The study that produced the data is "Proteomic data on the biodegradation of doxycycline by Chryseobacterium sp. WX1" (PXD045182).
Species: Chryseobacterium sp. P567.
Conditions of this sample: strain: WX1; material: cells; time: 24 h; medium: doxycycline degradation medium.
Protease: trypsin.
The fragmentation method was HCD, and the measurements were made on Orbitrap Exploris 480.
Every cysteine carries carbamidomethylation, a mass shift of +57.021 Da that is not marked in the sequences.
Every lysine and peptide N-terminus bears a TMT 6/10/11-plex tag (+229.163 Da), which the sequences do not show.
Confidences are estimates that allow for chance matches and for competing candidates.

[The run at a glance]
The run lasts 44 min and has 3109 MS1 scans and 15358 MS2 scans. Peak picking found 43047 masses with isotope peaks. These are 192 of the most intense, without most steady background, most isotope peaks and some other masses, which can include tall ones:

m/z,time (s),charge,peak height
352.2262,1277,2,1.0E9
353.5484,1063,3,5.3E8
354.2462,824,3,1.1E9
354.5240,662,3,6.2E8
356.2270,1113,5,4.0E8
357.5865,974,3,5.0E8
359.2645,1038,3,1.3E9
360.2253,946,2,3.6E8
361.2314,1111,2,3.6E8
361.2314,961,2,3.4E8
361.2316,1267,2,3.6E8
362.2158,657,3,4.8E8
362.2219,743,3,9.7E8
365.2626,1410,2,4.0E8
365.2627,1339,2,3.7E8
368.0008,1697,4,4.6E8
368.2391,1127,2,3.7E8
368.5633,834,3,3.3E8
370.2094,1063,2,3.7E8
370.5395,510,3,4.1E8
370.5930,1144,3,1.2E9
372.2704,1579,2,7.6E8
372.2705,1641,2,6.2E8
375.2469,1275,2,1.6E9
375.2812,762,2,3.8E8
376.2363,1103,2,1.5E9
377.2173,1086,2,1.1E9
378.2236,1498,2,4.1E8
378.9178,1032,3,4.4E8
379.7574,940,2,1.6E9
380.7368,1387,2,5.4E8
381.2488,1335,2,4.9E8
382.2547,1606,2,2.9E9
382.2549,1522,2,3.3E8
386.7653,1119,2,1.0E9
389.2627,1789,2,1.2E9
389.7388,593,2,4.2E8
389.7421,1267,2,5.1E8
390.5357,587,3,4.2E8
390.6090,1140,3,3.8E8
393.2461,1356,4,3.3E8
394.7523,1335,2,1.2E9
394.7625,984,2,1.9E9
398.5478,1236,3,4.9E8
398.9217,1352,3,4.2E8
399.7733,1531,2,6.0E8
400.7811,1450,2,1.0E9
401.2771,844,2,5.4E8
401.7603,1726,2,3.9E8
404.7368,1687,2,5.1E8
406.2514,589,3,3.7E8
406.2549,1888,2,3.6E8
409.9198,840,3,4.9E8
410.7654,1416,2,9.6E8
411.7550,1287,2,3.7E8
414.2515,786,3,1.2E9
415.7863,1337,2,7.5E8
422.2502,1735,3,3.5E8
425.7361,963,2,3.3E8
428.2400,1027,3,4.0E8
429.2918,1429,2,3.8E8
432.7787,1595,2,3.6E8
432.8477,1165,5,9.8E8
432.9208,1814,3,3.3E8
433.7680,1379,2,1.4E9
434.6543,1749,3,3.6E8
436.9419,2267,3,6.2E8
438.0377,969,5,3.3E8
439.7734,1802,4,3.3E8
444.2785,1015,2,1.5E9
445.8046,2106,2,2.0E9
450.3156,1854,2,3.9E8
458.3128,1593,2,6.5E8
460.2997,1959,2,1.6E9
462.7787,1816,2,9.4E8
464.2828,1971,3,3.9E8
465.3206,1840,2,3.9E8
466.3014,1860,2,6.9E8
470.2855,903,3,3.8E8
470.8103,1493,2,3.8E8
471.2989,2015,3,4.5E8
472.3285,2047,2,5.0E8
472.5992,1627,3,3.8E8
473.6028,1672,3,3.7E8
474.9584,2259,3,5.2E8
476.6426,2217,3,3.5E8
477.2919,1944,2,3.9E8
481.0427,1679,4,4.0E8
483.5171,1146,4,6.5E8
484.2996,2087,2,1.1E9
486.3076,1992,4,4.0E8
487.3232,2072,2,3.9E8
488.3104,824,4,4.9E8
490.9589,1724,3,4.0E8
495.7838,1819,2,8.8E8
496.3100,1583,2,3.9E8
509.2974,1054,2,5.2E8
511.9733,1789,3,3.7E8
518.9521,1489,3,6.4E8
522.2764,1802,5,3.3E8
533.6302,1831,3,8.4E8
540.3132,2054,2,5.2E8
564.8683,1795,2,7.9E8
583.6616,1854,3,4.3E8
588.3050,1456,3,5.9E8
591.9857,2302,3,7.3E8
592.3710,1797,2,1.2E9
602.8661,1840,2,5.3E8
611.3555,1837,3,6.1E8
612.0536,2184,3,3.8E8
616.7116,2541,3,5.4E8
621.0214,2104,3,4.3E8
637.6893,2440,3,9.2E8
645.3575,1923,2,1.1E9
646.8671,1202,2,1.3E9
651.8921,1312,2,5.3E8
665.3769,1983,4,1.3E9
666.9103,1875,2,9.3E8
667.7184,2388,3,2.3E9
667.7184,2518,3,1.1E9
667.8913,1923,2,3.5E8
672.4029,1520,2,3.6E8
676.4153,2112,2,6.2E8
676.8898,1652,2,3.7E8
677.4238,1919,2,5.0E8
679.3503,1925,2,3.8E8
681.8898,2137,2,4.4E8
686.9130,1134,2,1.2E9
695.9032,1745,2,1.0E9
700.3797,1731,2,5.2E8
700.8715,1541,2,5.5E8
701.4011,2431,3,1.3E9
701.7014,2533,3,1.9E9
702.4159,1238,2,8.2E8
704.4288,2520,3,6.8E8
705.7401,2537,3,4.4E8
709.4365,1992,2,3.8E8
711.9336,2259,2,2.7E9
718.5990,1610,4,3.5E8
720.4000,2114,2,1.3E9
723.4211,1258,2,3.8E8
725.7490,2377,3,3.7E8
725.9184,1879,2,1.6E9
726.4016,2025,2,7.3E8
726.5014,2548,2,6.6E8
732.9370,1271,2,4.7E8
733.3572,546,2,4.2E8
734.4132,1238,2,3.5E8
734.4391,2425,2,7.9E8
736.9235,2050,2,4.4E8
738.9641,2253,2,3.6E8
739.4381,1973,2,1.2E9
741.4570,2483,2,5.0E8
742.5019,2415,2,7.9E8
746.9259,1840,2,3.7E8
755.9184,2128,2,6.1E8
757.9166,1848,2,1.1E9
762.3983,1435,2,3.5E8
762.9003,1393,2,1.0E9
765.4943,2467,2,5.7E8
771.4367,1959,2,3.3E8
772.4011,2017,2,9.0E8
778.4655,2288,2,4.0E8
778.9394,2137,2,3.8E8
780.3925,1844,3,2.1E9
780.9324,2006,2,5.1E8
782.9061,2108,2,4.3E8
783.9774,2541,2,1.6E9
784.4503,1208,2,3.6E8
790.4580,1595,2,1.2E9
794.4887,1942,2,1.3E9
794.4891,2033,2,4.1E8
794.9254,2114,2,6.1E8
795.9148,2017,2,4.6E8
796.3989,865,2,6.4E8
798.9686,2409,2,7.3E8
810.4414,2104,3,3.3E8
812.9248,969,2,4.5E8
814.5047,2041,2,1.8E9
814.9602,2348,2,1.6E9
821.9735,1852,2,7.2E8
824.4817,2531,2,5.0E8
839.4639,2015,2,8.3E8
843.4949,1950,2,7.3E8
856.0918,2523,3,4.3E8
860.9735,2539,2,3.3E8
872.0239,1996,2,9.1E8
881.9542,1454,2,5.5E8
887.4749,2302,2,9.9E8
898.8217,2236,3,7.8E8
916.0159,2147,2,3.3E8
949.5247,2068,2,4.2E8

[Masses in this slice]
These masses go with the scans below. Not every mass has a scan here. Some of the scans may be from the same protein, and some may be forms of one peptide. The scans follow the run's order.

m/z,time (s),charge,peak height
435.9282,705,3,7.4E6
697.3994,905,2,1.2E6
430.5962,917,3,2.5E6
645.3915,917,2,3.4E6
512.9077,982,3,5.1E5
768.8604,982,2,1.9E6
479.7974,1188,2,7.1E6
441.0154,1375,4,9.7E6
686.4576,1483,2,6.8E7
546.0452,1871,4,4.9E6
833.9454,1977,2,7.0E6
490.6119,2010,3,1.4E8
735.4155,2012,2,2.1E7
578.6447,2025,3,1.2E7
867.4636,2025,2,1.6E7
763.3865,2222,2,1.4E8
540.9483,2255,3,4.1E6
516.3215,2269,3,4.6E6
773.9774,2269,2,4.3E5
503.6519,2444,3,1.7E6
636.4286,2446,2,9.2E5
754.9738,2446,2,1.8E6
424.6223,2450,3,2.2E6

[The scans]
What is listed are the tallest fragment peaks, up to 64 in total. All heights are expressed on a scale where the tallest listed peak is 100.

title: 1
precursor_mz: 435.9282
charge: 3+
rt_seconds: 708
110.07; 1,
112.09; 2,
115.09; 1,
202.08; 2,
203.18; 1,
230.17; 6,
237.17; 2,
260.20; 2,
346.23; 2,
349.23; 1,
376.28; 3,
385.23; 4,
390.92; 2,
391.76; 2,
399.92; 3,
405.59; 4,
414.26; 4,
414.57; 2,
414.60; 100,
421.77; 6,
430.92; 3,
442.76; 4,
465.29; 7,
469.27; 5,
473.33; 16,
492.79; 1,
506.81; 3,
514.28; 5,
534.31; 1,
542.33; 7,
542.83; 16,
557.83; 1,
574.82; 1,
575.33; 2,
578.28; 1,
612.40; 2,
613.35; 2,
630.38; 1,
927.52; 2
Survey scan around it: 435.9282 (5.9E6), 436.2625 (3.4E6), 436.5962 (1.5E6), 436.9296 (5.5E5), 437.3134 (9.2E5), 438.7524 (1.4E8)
Explained peaks: immonium R-NH3 (112.09) | tag ion (230.17) | y2^2+ (237.17) | y1 (376.28) | precursor-CH4SO^3+ (414.60) | y5^2+ (421.77) | y6^2+ (465.29) | y2 (473.33) | b3-CH4SO (514.28) | b3 (578.28) | y3-NH3 (612.40) | b4-CH4SO (613.35)
Peptide call: M[Oxidation]SNVRPK
Certainty: high, 99%
Other contenders: none

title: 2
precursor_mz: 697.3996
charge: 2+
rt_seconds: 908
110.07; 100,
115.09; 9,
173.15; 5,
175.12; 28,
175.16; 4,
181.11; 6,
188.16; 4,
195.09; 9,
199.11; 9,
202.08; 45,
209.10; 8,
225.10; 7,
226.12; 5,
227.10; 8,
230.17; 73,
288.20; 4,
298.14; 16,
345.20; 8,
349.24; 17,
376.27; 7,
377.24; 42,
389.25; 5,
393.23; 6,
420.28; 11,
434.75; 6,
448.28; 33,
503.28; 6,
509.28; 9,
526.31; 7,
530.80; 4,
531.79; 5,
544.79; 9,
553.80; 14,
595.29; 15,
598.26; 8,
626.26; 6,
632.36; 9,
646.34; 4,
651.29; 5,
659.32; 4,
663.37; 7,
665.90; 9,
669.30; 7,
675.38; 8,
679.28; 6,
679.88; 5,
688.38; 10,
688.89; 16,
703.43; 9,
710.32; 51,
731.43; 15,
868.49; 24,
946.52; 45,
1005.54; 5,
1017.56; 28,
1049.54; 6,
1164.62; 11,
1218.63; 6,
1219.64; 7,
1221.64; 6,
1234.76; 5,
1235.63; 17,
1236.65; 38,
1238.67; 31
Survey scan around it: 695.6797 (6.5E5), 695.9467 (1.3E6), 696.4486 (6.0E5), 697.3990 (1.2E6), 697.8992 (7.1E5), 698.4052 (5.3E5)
Explained peaks: immonium H (110.07) | y1 (175.12) | tag ion (230.17) | y2 (288.20) | a1 (349.24) | b1 (377.24) | y3 (389.25) | a2 (420.28) | b6^2+ (434.75) | b2 (448.28) | b7^2+ (503.28) | y9^2+ (509.28) | y4 (526.31) | b8-H2O^2+ (544.79) | b8^2+ (553.80) | b4 (632.36) | y5-NH3 (646.34) | y5 (663.37) | precursor-NH3^2+ (688.89) | a5 (703.43) | b5 (731.43) | b6 (868.49) | y8 (946.52) | b7 (1005.54) | y9 (1017.56)
Peptide call: FAPSVHHTIR
Certainty: high, 99%
Other contenders: none

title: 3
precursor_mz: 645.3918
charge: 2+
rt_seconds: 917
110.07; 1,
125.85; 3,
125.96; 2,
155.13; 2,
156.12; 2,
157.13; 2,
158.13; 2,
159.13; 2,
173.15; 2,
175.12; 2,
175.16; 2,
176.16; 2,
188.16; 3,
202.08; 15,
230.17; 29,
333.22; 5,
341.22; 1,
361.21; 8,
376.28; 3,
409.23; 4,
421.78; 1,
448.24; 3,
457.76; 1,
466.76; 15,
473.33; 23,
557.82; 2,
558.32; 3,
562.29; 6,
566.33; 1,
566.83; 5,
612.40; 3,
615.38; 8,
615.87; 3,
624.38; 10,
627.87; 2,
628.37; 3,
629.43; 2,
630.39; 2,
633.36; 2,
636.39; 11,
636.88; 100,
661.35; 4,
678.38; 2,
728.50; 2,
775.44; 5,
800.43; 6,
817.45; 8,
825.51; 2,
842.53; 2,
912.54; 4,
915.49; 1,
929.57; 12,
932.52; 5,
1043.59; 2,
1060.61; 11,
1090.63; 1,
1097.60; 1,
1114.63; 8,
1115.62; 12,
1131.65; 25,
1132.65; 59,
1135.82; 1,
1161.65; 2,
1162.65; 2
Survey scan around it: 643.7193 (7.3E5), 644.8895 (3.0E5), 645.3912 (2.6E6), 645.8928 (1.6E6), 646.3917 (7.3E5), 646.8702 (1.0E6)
Compared with scan 1, this peptide measures about 15.99 Da lighter. Recurring here: that scan's y1, y2 and y5^2+. Moved by the same mass: that scan's b3 to 562.29.
Explained peaks: tag ion (230.17) | a1 (333.22) | b1 (361.21) | y1 (376.28) | b5^2+ (409.23) | y5^2+ (421.78) | b2 (448.24) | b6^2+ (457.76) | y2 (473.33) | b3 (562.29) | y3-NH3 (612.40) | y3 (629.43) | a4 (633.36) | precursor-H2O^2+ (636.39) | precursor-NH3^2+ (636.88) | b4 (661.35) | y4 (728.50) | b5-NH3 (800.43) | b5 (817.45) | y5-NH3 (825.51) | y5 (842.53) | y6-NH3 (912.54) | y6 (929.57)
Peptide call: MSNVRPK
Certainty: high, 99%
Other contenders: none

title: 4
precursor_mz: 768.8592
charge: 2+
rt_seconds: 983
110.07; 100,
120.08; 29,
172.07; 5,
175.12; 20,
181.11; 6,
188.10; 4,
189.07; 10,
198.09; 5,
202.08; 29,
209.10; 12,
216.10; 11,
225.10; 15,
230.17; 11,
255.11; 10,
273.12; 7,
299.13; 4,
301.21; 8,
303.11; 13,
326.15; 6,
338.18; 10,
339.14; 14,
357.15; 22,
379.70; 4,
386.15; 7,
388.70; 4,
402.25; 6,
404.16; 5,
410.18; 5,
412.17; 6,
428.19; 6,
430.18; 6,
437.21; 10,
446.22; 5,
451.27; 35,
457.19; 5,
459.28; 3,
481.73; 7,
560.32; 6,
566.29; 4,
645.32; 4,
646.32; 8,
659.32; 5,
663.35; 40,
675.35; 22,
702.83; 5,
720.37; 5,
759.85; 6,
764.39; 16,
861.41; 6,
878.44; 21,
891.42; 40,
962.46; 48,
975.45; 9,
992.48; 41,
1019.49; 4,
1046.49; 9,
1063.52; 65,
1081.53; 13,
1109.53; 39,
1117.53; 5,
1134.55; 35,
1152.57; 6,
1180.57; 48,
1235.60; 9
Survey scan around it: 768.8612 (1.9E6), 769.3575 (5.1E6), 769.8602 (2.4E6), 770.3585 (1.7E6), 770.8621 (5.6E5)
Explained peaks: immonium H (110.07) | immonium F (120.08) | internal-AH-CO (181.11) | internal-AH (209.10) | internal-HS (225.10) | tag ion (230.17) | b1 (301.21) | y3-H2O (339.14) | y3 (357.15) | b2 (402.25) | y4-H2O (410.18) | y4 (428.19) | b3 (459.28) | b4 (560.32) | b11^2+ (659.32) | b5 (675.35) | b12^2+ (702.83) | precursor-H2O^2+ (759.85) | b7 (891.42) | b8 (962.46) | a9 (1081.53) | b9 (1109.53) | a10 (1152.57) | b10 (1180.57)
Peptide call: ATGTDTDAFAHSN
Certainty: high, 99%
Other contenders: none

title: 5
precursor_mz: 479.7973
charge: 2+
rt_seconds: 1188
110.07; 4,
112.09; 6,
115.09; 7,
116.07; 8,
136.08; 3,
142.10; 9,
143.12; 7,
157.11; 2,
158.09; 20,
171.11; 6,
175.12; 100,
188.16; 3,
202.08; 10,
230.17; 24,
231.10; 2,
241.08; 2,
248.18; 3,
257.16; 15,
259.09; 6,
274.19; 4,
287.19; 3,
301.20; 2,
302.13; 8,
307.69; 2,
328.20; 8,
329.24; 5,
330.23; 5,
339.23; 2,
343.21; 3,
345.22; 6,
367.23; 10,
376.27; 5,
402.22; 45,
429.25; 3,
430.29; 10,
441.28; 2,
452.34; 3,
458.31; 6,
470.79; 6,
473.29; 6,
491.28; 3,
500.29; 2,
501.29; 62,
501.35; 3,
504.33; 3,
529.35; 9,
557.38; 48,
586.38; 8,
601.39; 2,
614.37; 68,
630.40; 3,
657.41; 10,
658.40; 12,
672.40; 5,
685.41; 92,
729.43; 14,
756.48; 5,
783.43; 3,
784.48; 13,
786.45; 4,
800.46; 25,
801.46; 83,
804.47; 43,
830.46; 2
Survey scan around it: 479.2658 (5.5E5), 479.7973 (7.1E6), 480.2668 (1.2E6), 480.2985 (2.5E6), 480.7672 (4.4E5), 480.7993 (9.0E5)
Explained peaks: immonium R-NH3 (112.09) | internal-AV-CO (143.12) | y1-H2O (157.11) | y1-NH3 (158.09) | internal-AV (171.11) | y1 (175.12) | tag ion (230.17) | y2-NH3 (257.16) | y2 (274.19) | y3-NH3 (328.20) | y3 (345.22) | y4-NH3 (441.28) | y4 (458.31) | precursor-H2O^2+ (470.79) | a3 (473.29) | b3 (501.29) | a4 (586.38) | b4 (614.37) | a5 (657.41) | b5 (685.41) | a6 (756.48) | b6 (784.48)
Peptide call: AAEIAVR
Certainty: fairly high, 95%
Other contenders: none

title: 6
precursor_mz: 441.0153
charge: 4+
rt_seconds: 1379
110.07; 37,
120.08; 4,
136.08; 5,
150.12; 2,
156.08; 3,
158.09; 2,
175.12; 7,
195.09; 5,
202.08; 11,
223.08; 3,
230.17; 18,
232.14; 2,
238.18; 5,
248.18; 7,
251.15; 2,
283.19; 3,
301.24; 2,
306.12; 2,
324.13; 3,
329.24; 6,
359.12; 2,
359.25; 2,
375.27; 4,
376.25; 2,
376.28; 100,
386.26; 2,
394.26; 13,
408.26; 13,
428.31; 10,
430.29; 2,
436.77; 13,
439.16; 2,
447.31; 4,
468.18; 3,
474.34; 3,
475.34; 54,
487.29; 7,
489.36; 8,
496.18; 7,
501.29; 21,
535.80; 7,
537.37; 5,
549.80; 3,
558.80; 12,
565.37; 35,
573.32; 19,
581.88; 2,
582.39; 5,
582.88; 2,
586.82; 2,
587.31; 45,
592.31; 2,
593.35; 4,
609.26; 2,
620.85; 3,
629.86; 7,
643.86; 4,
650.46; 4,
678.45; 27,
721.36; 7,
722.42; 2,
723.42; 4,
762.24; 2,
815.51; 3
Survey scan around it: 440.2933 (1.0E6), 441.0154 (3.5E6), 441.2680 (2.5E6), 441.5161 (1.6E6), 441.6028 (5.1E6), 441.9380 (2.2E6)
Explained peaks: immonium H (110.07) | internal-HG (195.09) | tag ion (230.17) | y2^2+ (238.18) | internal-HI (251.15) | b3^2+ (283.19) | a1 (301.24) | internal-HGE-H2O (306.12) | internal-HGE (324.13) | b1 (329.24) | internal-GEN[Deamidated]G (359.12) | y1-NH3 (359.25) | y1 (376.28) | b5^2+ (408.26) | b2 (428.31) | b6^2+ (436.77) | internal-HGEN[Deamidated] (439.16) | y2 (475.34) | b7^2+ (501.29) | a3 (537.37) | b8-H2O^2+ (549.80) | b8^2+ (558.80) | b3 (565.37) | b9^2+ (587.31) | b10^2+ (643.86) | b4 (678.45) | b5 (815.51)
Peptide call: VVHIHGEN[Deamidated]GIVK
Certainty: high, 98%
Other contenders: none

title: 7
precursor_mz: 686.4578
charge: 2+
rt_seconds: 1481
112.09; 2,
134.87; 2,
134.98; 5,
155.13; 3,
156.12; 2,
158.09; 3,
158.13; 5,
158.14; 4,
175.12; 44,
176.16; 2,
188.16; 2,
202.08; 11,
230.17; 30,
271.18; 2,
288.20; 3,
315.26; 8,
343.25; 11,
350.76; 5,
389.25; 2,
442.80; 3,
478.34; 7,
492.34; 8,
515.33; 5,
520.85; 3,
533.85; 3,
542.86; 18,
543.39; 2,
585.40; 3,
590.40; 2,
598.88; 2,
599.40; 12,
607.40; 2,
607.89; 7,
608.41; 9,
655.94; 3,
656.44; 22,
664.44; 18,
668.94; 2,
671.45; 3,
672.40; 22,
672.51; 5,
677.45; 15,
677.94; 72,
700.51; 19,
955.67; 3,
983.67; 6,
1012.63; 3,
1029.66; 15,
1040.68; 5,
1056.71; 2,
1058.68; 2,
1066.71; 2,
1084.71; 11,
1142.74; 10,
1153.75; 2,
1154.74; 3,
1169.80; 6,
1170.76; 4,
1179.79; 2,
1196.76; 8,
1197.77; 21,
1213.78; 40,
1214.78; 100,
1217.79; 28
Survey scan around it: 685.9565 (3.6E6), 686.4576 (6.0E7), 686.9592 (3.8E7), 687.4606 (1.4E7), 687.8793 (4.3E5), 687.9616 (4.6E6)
Explained peaks: immonium R-NH3 (112.09) | y1-NH3 (158.09) | y1 (175.12) | tag ion (230.17) | y2-NH3 (271.18) | y2 (288.20) | a1 (315.26) | b1 (343.25) | y3 (389.25) | b4^2+ (442.80) | b5^2+ (492.34) | y7^2+ (515.33) | b6-H2O^2+ (533.85) | b6^2+ (542.86) | b7-H2O^2+ (590.40) | b7^2+ (599.40) | y6 (672.40) | a2 (672.51) | precursor-H2O^2+ (677.45) | precursor-NH3^2+ (677.94) | b2 (700.51) | a5 (955.67) | b5 (983.67) | y7-NH3 (1012.63) | y7 (1029.66) | a6 (1056.71) | b6-H2O (1066.71) | b6 (1084.71) | b7-H2O (1179.79)
Peptide call: IKPSVTLR
Certainty: high, 99%
Other contenders: none

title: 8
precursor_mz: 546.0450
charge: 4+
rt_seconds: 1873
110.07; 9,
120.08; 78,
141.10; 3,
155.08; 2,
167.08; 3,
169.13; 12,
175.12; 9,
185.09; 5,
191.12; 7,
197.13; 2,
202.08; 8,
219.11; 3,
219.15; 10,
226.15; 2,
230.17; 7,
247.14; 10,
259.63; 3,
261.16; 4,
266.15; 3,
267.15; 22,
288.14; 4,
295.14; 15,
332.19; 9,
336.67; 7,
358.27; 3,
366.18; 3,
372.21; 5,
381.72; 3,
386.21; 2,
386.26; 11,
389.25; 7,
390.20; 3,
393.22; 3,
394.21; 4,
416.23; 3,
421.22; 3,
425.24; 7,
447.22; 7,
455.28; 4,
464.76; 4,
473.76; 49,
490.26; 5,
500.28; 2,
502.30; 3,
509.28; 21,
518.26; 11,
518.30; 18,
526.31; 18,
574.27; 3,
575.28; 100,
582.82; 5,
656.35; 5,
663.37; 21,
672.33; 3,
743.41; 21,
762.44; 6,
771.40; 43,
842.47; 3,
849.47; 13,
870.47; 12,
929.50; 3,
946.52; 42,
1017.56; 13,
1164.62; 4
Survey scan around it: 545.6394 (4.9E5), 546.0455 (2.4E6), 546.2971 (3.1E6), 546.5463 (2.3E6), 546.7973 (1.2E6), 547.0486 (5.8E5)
Relative to scan 2, this peptide measures about 787.37 Da heavier. Recurring here: that scan's y1, y3, y4, y5, y8 and y9^2+.
Explained peaks: immonium H (110.07) | immonium F (120.08) | internal-GP (155.08) | internal-PS-H2O (167.08) | internal-PV-CO (169.13) | y1 (175.12) | internal-PS (185.09) | internal-FA-CO (191.12) | internal-PV (197.13) | internal-FA (219.11) | internal-VF-CO (219.15) | tag ion (230.17) | internal-VF (247.14) | internal-FF-CO (267.15) | internal-FF (295.14) | y5^2+ (332.19) | internal-FFA (366.18) | y6^2+ (381.72) | y3 (389.25) | b1 (390.20) | internal-VFF (394.21) | y7-H2O^2+ (416.23) | internal-PSVH (421.22) | y7^2+ (425.24) | b2 (447.22) | y8-H2O^2+ (464.76) | y8^2+ (473.76) | a3 (490.26) | y9-H2O^2+ (500.28) | y9^2+ (509.28) | b3 (518.26) | y4 (526.31) | b4 (575.28) | y10^2+ (582.82) | y11^2+ (656.35) | y5 (663.37) | b5 (672.33) | a6 (743.41) | y6 (762.44) | b6 (771.40) | a7 (842.47) | y7 (849.47) | b7 (870.47) | y8-NH3 (929.50) | y8 (946.52)
Peptide call: CGAGPVVFFAPSVHHTIR
Certainty: high, 99%
Other contenders: none

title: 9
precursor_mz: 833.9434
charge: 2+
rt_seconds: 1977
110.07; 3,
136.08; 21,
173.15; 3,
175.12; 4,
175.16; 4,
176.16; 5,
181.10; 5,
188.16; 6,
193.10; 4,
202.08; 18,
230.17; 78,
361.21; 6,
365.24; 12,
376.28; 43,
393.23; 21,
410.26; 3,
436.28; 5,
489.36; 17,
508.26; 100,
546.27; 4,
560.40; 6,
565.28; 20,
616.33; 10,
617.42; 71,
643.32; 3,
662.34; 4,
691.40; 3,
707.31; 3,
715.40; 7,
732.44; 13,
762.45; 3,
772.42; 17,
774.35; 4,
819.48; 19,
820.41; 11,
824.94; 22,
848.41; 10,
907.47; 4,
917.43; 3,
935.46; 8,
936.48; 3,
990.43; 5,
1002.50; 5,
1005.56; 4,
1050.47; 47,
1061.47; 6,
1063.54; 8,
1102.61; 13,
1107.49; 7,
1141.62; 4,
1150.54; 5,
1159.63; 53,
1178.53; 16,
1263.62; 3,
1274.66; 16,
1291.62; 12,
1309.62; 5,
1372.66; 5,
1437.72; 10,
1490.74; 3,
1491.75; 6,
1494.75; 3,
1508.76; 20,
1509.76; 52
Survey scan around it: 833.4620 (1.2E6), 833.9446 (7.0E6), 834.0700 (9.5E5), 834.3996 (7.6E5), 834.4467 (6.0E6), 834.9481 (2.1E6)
Explained peaks: immonium Y (136.08) | tag ion (230.17) | a1 (365.24) | y1 (376.28) | b1 (393.23) | y2 (489.36) | b2 (508.26) | y3 (560.40) | b3 (565.28) | y4 (617.42) | b4 (662.34) | y5 (732.44) | y6 (819.48) | precursor-H2O^2+ (824.94) | b5 (848.41) | b6-H2O (917.43) | y7 (1005.56) | b7 (1050.47) | y8 (1102.61) | b8 (1107.49) | y9-H2O (1141.62) | a9 (1150.54) | y9 (1159.63) | b9 (1178.53) | a10 (1263.62) | y10 (1274.66) | b10 (1291.62)
Peptide call: YDGPWSDGALK
Certainty: high, 99%
Other contenders: none

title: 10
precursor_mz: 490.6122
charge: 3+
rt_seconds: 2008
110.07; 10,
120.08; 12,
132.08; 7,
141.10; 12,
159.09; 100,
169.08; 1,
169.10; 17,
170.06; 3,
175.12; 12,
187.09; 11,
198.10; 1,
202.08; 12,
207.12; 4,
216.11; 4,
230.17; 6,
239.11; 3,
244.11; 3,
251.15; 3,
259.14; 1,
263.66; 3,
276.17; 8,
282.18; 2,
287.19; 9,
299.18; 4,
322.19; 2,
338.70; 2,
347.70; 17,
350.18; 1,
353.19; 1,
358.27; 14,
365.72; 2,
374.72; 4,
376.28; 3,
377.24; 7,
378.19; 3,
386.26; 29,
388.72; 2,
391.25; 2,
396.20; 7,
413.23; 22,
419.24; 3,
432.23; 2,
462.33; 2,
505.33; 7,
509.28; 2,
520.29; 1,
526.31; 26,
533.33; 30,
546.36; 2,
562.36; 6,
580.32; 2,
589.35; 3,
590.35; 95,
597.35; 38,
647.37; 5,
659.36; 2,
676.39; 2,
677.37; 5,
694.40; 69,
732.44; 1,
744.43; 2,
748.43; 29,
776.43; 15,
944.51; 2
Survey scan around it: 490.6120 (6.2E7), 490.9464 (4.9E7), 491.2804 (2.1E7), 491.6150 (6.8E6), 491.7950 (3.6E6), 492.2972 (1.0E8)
Explained peaks: immonium H (110.07) | immonium F (120.08) | internal-PA-CO (141.10) | immonium W (159.09) | internal-PA (169.10) | y1 (175.12) | y3^2+ (207.12) | internal-GW-CO (216.11) | tag ion (230.17) | internal-HT (239.11) | internal-GW (244.11) | internal-IH (251.15) | y2-NH3 (259.14) | y4^2+ (263.66) | y2 (276.17) | internal-PAI (282.18) | b1 (287.19) | y5^2+ (299.18) | internal-AIH (322.19) | y6-H2O^2+ (338.70) | y6^2+ (347.70) | a2 (358.27) | b2 (386.26) | y3-NH3 (396.20) | y3 (413.23) | internal-PAIH (419.24) | y7-NH3^2+ (432.23) | a3 (505.33) | y4-NH3 (509.28) | internal-PAIHT (520.29) | y4 (526.31) | b3 (533.33) | a4 (562.36) | y5-NH3 (580.32) | b4 (590.35) | y5 (597.35) | y6-H2O (676.39) | y6-NH3 (677.37) | y6 (694.40) | a5 (748.43) | b5 (776.43) | b7 (944.51)
Peptide call: GVFGWPAIHTR
Certainty: high, 99%
Other contenders: none

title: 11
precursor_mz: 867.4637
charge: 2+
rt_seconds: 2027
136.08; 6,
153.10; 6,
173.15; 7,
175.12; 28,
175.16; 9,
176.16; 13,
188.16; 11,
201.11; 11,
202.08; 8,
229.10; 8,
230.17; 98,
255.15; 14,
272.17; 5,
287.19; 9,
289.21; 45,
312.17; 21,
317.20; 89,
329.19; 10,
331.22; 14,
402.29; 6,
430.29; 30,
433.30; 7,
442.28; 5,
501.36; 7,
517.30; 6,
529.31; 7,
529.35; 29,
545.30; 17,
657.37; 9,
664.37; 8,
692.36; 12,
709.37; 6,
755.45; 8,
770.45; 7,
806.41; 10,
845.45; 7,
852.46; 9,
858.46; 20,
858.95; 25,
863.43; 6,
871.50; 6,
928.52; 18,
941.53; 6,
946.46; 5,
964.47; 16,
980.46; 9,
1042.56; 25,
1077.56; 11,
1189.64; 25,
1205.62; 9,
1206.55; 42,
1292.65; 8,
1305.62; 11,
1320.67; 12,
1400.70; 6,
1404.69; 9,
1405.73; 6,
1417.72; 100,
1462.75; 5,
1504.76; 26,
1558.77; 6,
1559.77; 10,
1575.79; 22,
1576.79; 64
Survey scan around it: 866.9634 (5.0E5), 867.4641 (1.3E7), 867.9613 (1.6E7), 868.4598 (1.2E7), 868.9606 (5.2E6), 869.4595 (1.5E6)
Explained peaks: y1 (175.12) | internal-PM-CO (201.11) | internal-PM (229.10) | tag ion (230.17) | y2-NH3 (255.15) | y2 (272.17) | a1 (289.21) | y3-NH3 (312.17) | b1 (317.20) | y3 (329.19) | y4 (442.28) | a3 (517.30) | y5 (529.31) | b3 (545.30) | y6 (657.37) | a4 (664.37) | b4 (692.36) | y13^2+ (709.37) | y7 (770.45) | b5 (806.41) | precursor-H2O^2+ (858.46) | precursor-NH3^2+ (858.95) | b6 (863.43) | y8 (871.50) | y9 (928.52) | b7-H2O (946.46) | b7 (964.47) | y10 (1042.56) | b8 (1077.56) | y11 (1189.64) | b9 (1205.62) | b10 (1292.65) | y12 (1320.67) | y13-NH3 (1400.70) | b11 (1405.73) | y13 (1417.72) | b12 (1462.75)
Peptide call: SPMFNGTIQSLGPR
Certainty: high, 99%
Other contenders: none

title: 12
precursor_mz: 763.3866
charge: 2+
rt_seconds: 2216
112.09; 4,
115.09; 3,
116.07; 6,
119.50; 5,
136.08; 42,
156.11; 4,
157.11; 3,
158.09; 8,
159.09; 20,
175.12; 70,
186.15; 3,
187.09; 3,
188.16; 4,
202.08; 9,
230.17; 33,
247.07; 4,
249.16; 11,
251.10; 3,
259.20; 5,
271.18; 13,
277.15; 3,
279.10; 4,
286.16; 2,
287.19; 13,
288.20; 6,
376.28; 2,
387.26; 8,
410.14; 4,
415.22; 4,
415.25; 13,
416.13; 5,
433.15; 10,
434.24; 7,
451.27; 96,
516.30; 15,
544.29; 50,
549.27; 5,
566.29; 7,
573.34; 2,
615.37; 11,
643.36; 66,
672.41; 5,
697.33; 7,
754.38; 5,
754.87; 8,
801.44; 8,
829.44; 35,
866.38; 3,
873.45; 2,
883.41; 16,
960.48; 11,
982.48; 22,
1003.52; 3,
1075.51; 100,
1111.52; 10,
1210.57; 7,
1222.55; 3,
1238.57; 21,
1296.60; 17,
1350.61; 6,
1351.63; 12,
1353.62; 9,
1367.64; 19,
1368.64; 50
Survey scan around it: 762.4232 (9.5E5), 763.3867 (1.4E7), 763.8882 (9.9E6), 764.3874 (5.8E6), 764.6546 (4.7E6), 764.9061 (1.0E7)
Explained peaks: immonium R-NH3 (112.09) | immonium Y (136.08) | y1-H2O (157.11) | y1-NH3 (158.09) | immonium W (159.09) | y1 (175.12) | tag ion (230.17) | internal-MD (247.07) | internal-YI-CO (249.16) | internal-DY-CO (251.10) | a1 (259.20) | y2-NH3 (271.18) | internal-YI (277.15) | internal-DY (279.10) | internal-VW (286.16) | b1 (287.19) | y2 (288.20) | a2 (387.26) | internal-MDY (410.14) | b2 (415.25) | internal-WMD (433.15) | y3-NH3 (434.24) | y3 (451.27) | a3 (516.30) | b3 (544.29) | y4-NH3 (549.27) | y4 (566.29) | a4 (615.37) | b4 (643.36) | y5 (697.33) | precursor-H2O^2+ (754.38) | precursor-NH3^2+ (754.87) | a5 (801.44) | b5 (829.44) | y6-NH3 (866.38) | y6 (883.41) | b6 (960.48) | y7 (982.48) | b7 (1075.51) | y8 (1111.52) | a8 (1210.57) | y9-NH3 (1222.55) | b8 (1238.57)
Peptide call: GQEVWMDYIR
Certainty: high, 99%
Other contenders: none

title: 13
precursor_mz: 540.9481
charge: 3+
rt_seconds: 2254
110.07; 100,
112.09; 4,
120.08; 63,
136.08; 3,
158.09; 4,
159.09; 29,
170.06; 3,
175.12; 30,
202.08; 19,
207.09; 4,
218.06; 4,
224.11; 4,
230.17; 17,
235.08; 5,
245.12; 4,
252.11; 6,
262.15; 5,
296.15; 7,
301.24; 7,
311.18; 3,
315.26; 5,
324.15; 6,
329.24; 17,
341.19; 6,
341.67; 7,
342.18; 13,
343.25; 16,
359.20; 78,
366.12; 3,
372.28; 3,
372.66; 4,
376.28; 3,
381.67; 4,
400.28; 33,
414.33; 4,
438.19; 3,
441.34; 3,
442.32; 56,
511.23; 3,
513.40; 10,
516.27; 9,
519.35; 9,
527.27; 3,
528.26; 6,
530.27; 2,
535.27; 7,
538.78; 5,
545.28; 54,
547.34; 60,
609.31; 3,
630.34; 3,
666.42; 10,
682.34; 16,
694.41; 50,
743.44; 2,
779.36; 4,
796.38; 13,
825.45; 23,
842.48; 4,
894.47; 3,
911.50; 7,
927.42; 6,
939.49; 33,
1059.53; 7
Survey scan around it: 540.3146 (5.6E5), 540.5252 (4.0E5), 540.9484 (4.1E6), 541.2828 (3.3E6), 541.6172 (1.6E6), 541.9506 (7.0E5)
Explained peaks: immonium H (110.07) | immonium R-NH3 (112.09) | immonium F (120.08) | y1-NH3 (158.09) | immonium W (159.09) | y1 (175.12) | internal-NH-CO (224.11) | tag ion (230.17) | y2-NH3 (245.12) | internal-NH (252.11) | y2 (262.15) | internal-HW-CO (296.15) | a1 (301.24) | internal-HW (324.15) | b1 (329.24) | y3-H2O (341.19) | y5^2+ (341.67) | y3-NH3 (342.18) | y3 (359.20) | a2 (372.28) | b2 (400.28) | internal-NHW (438.19) | a3 (519.35) | y4-H2O (527.27) | y4-NH3 (528.26) | b7-NH3^2+ (530.27) | precursor-NH3^3+ (535.27) | b7^2+ (538.78) | y4 (545.28) | b3 (547.34) | a4 (666.42) | y5 (682.34) | b4 (694.41) | y6-NH3 (779.36) | y6 (796.38) | b5 (825.45) | a6 (911.50) | y7 (927.42) | b6 (939.49) | b7-NH3 (1059.53)
Peptide call: VAFFMNHWPSR
Certainty: high, 99%
Other contenders: none

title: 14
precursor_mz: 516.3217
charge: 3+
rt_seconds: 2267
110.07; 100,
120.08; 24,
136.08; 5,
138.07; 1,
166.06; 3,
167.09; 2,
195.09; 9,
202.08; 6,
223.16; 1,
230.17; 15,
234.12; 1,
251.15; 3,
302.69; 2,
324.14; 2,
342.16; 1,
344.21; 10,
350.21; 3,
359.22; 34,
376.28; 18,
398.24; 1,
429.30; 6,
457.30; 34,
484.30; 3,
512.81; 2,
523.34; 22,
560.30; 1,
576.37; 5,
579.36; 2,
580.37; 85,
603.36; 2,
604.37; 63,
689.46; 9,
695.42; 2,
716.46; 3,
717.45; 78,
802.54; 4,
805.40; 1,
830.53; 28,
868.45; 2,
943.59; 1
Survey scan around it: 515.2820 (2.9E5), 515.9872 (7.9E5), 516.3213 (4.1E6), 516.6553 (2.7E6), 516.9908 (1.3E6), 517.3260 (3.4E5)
Explained peaks: immonium H (110.07) | immonium F (120.08) | internal-HG-CO (167.09) | internal-HG (195.09) | internal-IH-CO (223.16) | tag ion (230.17) | internal-IH (251.15) | internal-HGF (342.16) | b1 (344.21) | y4^2+ (359.22) | y1 (376.28) | a2 (429.30) | b2 (457.30) | b6^2+ (484.30) | b7^2+ (512.81) | y2 (523.34) | a3 (576.37) | y3 (580.37) | b3 (604.37) | a4 (689.46) | b4 (717.45) | a5 (802.54) | b5 (830.53) | y6 (943.59)
Peptide call: NIFLIHGFK
Certainty: high, 99%
Other contenders: none

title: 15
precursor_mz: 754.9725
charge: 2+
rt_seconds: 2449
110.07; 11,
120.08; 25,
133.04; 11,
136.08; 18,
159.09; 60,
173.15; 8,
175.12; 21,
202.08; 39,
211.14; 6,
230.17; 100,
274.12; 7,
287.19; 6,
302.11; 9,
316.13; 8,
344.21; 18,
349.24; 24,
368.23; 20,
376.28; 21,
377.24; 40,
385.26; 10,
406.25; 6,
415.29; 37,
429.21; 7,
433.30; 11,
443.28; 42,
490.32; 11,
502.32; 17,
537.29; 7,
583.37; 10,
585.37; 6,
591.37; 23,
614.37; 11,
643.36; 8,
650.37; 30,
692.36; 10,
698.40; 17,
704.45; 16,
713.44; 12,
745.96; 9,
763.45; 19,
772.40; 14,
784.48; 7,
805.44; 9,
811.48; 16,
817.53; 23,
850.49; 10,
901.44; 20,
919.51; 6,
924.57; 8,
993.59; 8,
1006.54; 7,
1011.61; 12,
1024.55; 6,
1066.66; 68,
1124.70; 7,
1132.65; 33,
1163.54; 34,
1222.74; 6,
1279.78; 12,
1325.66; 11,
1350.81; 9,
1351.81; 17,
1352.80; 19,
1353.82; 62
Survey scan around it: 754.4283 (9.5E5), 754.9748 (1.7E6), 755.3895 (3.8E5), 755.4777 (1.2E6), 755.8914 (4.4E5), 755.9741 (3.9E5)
Explained peaks: y1 (175.12) | tag ion (230.17) | b1 (287.19) | b2 (344.21) | y3-NH3 (368.23) | y3 (385.26) | a3 (415.29) | b3 (443.28) | y11^2+ (583.37) | y5 (585.37) | b6 (698.40) | precursor-H2O^2+ (745.96) | b7 (811.48) | b8 (924.57) | b9-H2O (993.59) | b9 (1011.61) | y10 (1066.66) | b10 (1124.70) | y12 (1222.74)
Peptide call: GGVPSALISLPLR
Certainty: high, 99%
Other contenders: none

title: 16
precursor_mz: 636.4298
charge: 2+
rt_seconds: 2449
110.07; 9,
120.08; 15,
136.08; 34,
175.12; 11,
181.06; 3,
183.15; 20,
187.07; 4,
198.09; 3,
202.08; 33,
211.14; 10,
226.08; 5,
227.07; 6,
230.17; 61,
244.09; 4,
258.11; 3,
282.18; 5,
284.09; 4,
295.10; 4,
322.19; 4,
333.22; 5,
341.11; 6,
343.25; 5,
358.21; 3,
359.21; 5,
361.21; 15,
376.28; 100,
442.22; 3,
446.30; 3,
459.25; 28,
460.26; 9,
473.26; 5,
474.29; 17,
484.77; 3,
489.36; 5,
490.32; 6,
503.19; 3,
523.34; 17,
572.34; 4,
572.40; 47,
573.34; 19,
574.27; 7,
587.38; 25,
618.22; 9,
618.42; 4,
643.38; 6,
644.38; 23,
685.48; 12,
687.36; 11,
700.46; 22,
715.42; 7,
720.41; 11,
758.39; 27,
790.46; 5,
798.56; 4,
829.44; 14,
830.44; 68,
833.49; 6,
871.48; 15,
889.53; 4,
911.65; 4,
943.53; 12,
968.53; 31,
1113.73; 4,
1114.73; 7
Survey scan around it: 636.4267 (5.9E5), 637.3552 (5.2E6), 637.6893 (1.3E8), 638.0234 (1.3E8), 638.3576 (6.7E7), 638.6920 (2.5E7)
Explained peaks: tag ion (230.17) | a1 (333.22) | b1 (361.21) | y1 (376.28) | a2 (446.30) | b2 (474.29) | y3 (572.40) | b3 (587.38) | y4 (685.48) | b4 (700.46) | y5 (798.56) | y6 (911.65)
Peptide call: MLIIPVK
Certainty: fairly high, 95%
Other contenders: none

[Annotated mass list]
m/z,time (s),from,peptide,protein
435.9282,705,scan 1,M[Oxidation]SNVRPK,mnmG
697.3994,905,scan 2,FAPSVHHTIR,M42 family peptidase (A0A411DT69)
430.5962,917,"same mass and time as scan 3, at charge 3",MSNVRPK,mnmG
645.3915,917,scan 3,MSNVRPK,mnmG
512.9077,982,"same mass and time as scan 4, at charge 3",ATGTDTDAFAHSN,M42 family peptidase (A0A411DT69)
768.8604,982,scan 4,ATGTDTDAFAHSN,M42 family peptidase (A0A411DT69)
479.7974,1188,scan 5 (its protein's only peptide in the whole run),AAEIAVR,TonB protein C-terminal (A0AAJ1R374) (rests on one peptide)
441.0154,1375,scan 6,VVHIHGEN[Deamidated]GIVK,M42 family peptidase (A0A411DT69)
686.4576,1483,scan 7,IKPSVTLR,rpsU
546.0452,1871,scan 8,CGAGPVVFFAPSVHHTIR,M42 family peptidase (A0A411DT69)
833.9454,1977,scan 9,YDGPWSDGALK,a variant or close relative of Endonuclease (A0A411DRA8)
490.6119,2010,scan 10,GVFGWPAIHTR,M42 family peptidase (A0A411DT69)
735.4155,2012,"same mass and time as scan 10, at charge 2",GVFGWPAIHTR,M42 family peptidase (A0A411DT69)
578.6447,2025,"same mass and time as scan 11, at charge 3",SPMFNGTIQSLGPR,mnmG
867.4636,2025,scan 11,SPMFNGTIQSLGPR,mnmG
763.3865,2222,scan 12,GQEVWMDYIR,M42 family peptidase (A0A411DT69)
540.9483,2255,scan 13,VAFFMNHWPSR,Endonuclease (A0A411DRA8)
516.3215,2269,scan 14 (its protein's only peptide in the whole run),NIFLIHGFK,YdhG-like domain-containing protein (A0A411DLA0) (rests on one peptide)
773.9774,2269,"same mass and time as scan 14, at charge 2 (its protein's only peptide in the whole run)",NIFLIHGFK,YdhG-like domain-containing protein (A0A411DLA0) (rests on one peptide)
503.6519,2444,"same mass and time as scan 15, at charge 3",GGVPSALISLPLR,M42 family peptidase (A0A411DT69)
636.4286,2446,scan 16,MLIIPVK,rpsU
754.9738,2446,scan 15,GGVPSALISLPLR,M42 family peptidase (A0A411DT69)
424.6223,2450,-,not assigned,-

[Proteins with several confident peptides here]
- Scans 1, 3 and 11: 2 peptides of tRNA uridine 5-carboxymethylaminomethyl modification enzyme MnmG (mnmG, A0A411DS71, Chryseobacterium indologenes). These scans cover residues 260-273 and 589-595 of its 620 residues.
- Scans 2, 4, 6, 8, 10, 12 and 15: 7 peptides of M42 family peptidase (EU348_21195, A0A411DT69, Chryseobacterium indologenes). These scans cover residues 27-36, 101-123, 256-273 and 295-320 of its 357 residues.
- Scans 7 and 16: 2 peptides of Small ribosomal subunit protein bS21 (rpsU, A0A1Z3W528, Chryseobacterium indologenes). These scans cover residues 1-7 and 39-46 of its 65 residues.
- Scans 9 and 13: 2 peptides of Endonuclease (EU348_17625, A0A411DRA8, Chryseobacterium indologenes) or of its close relatives.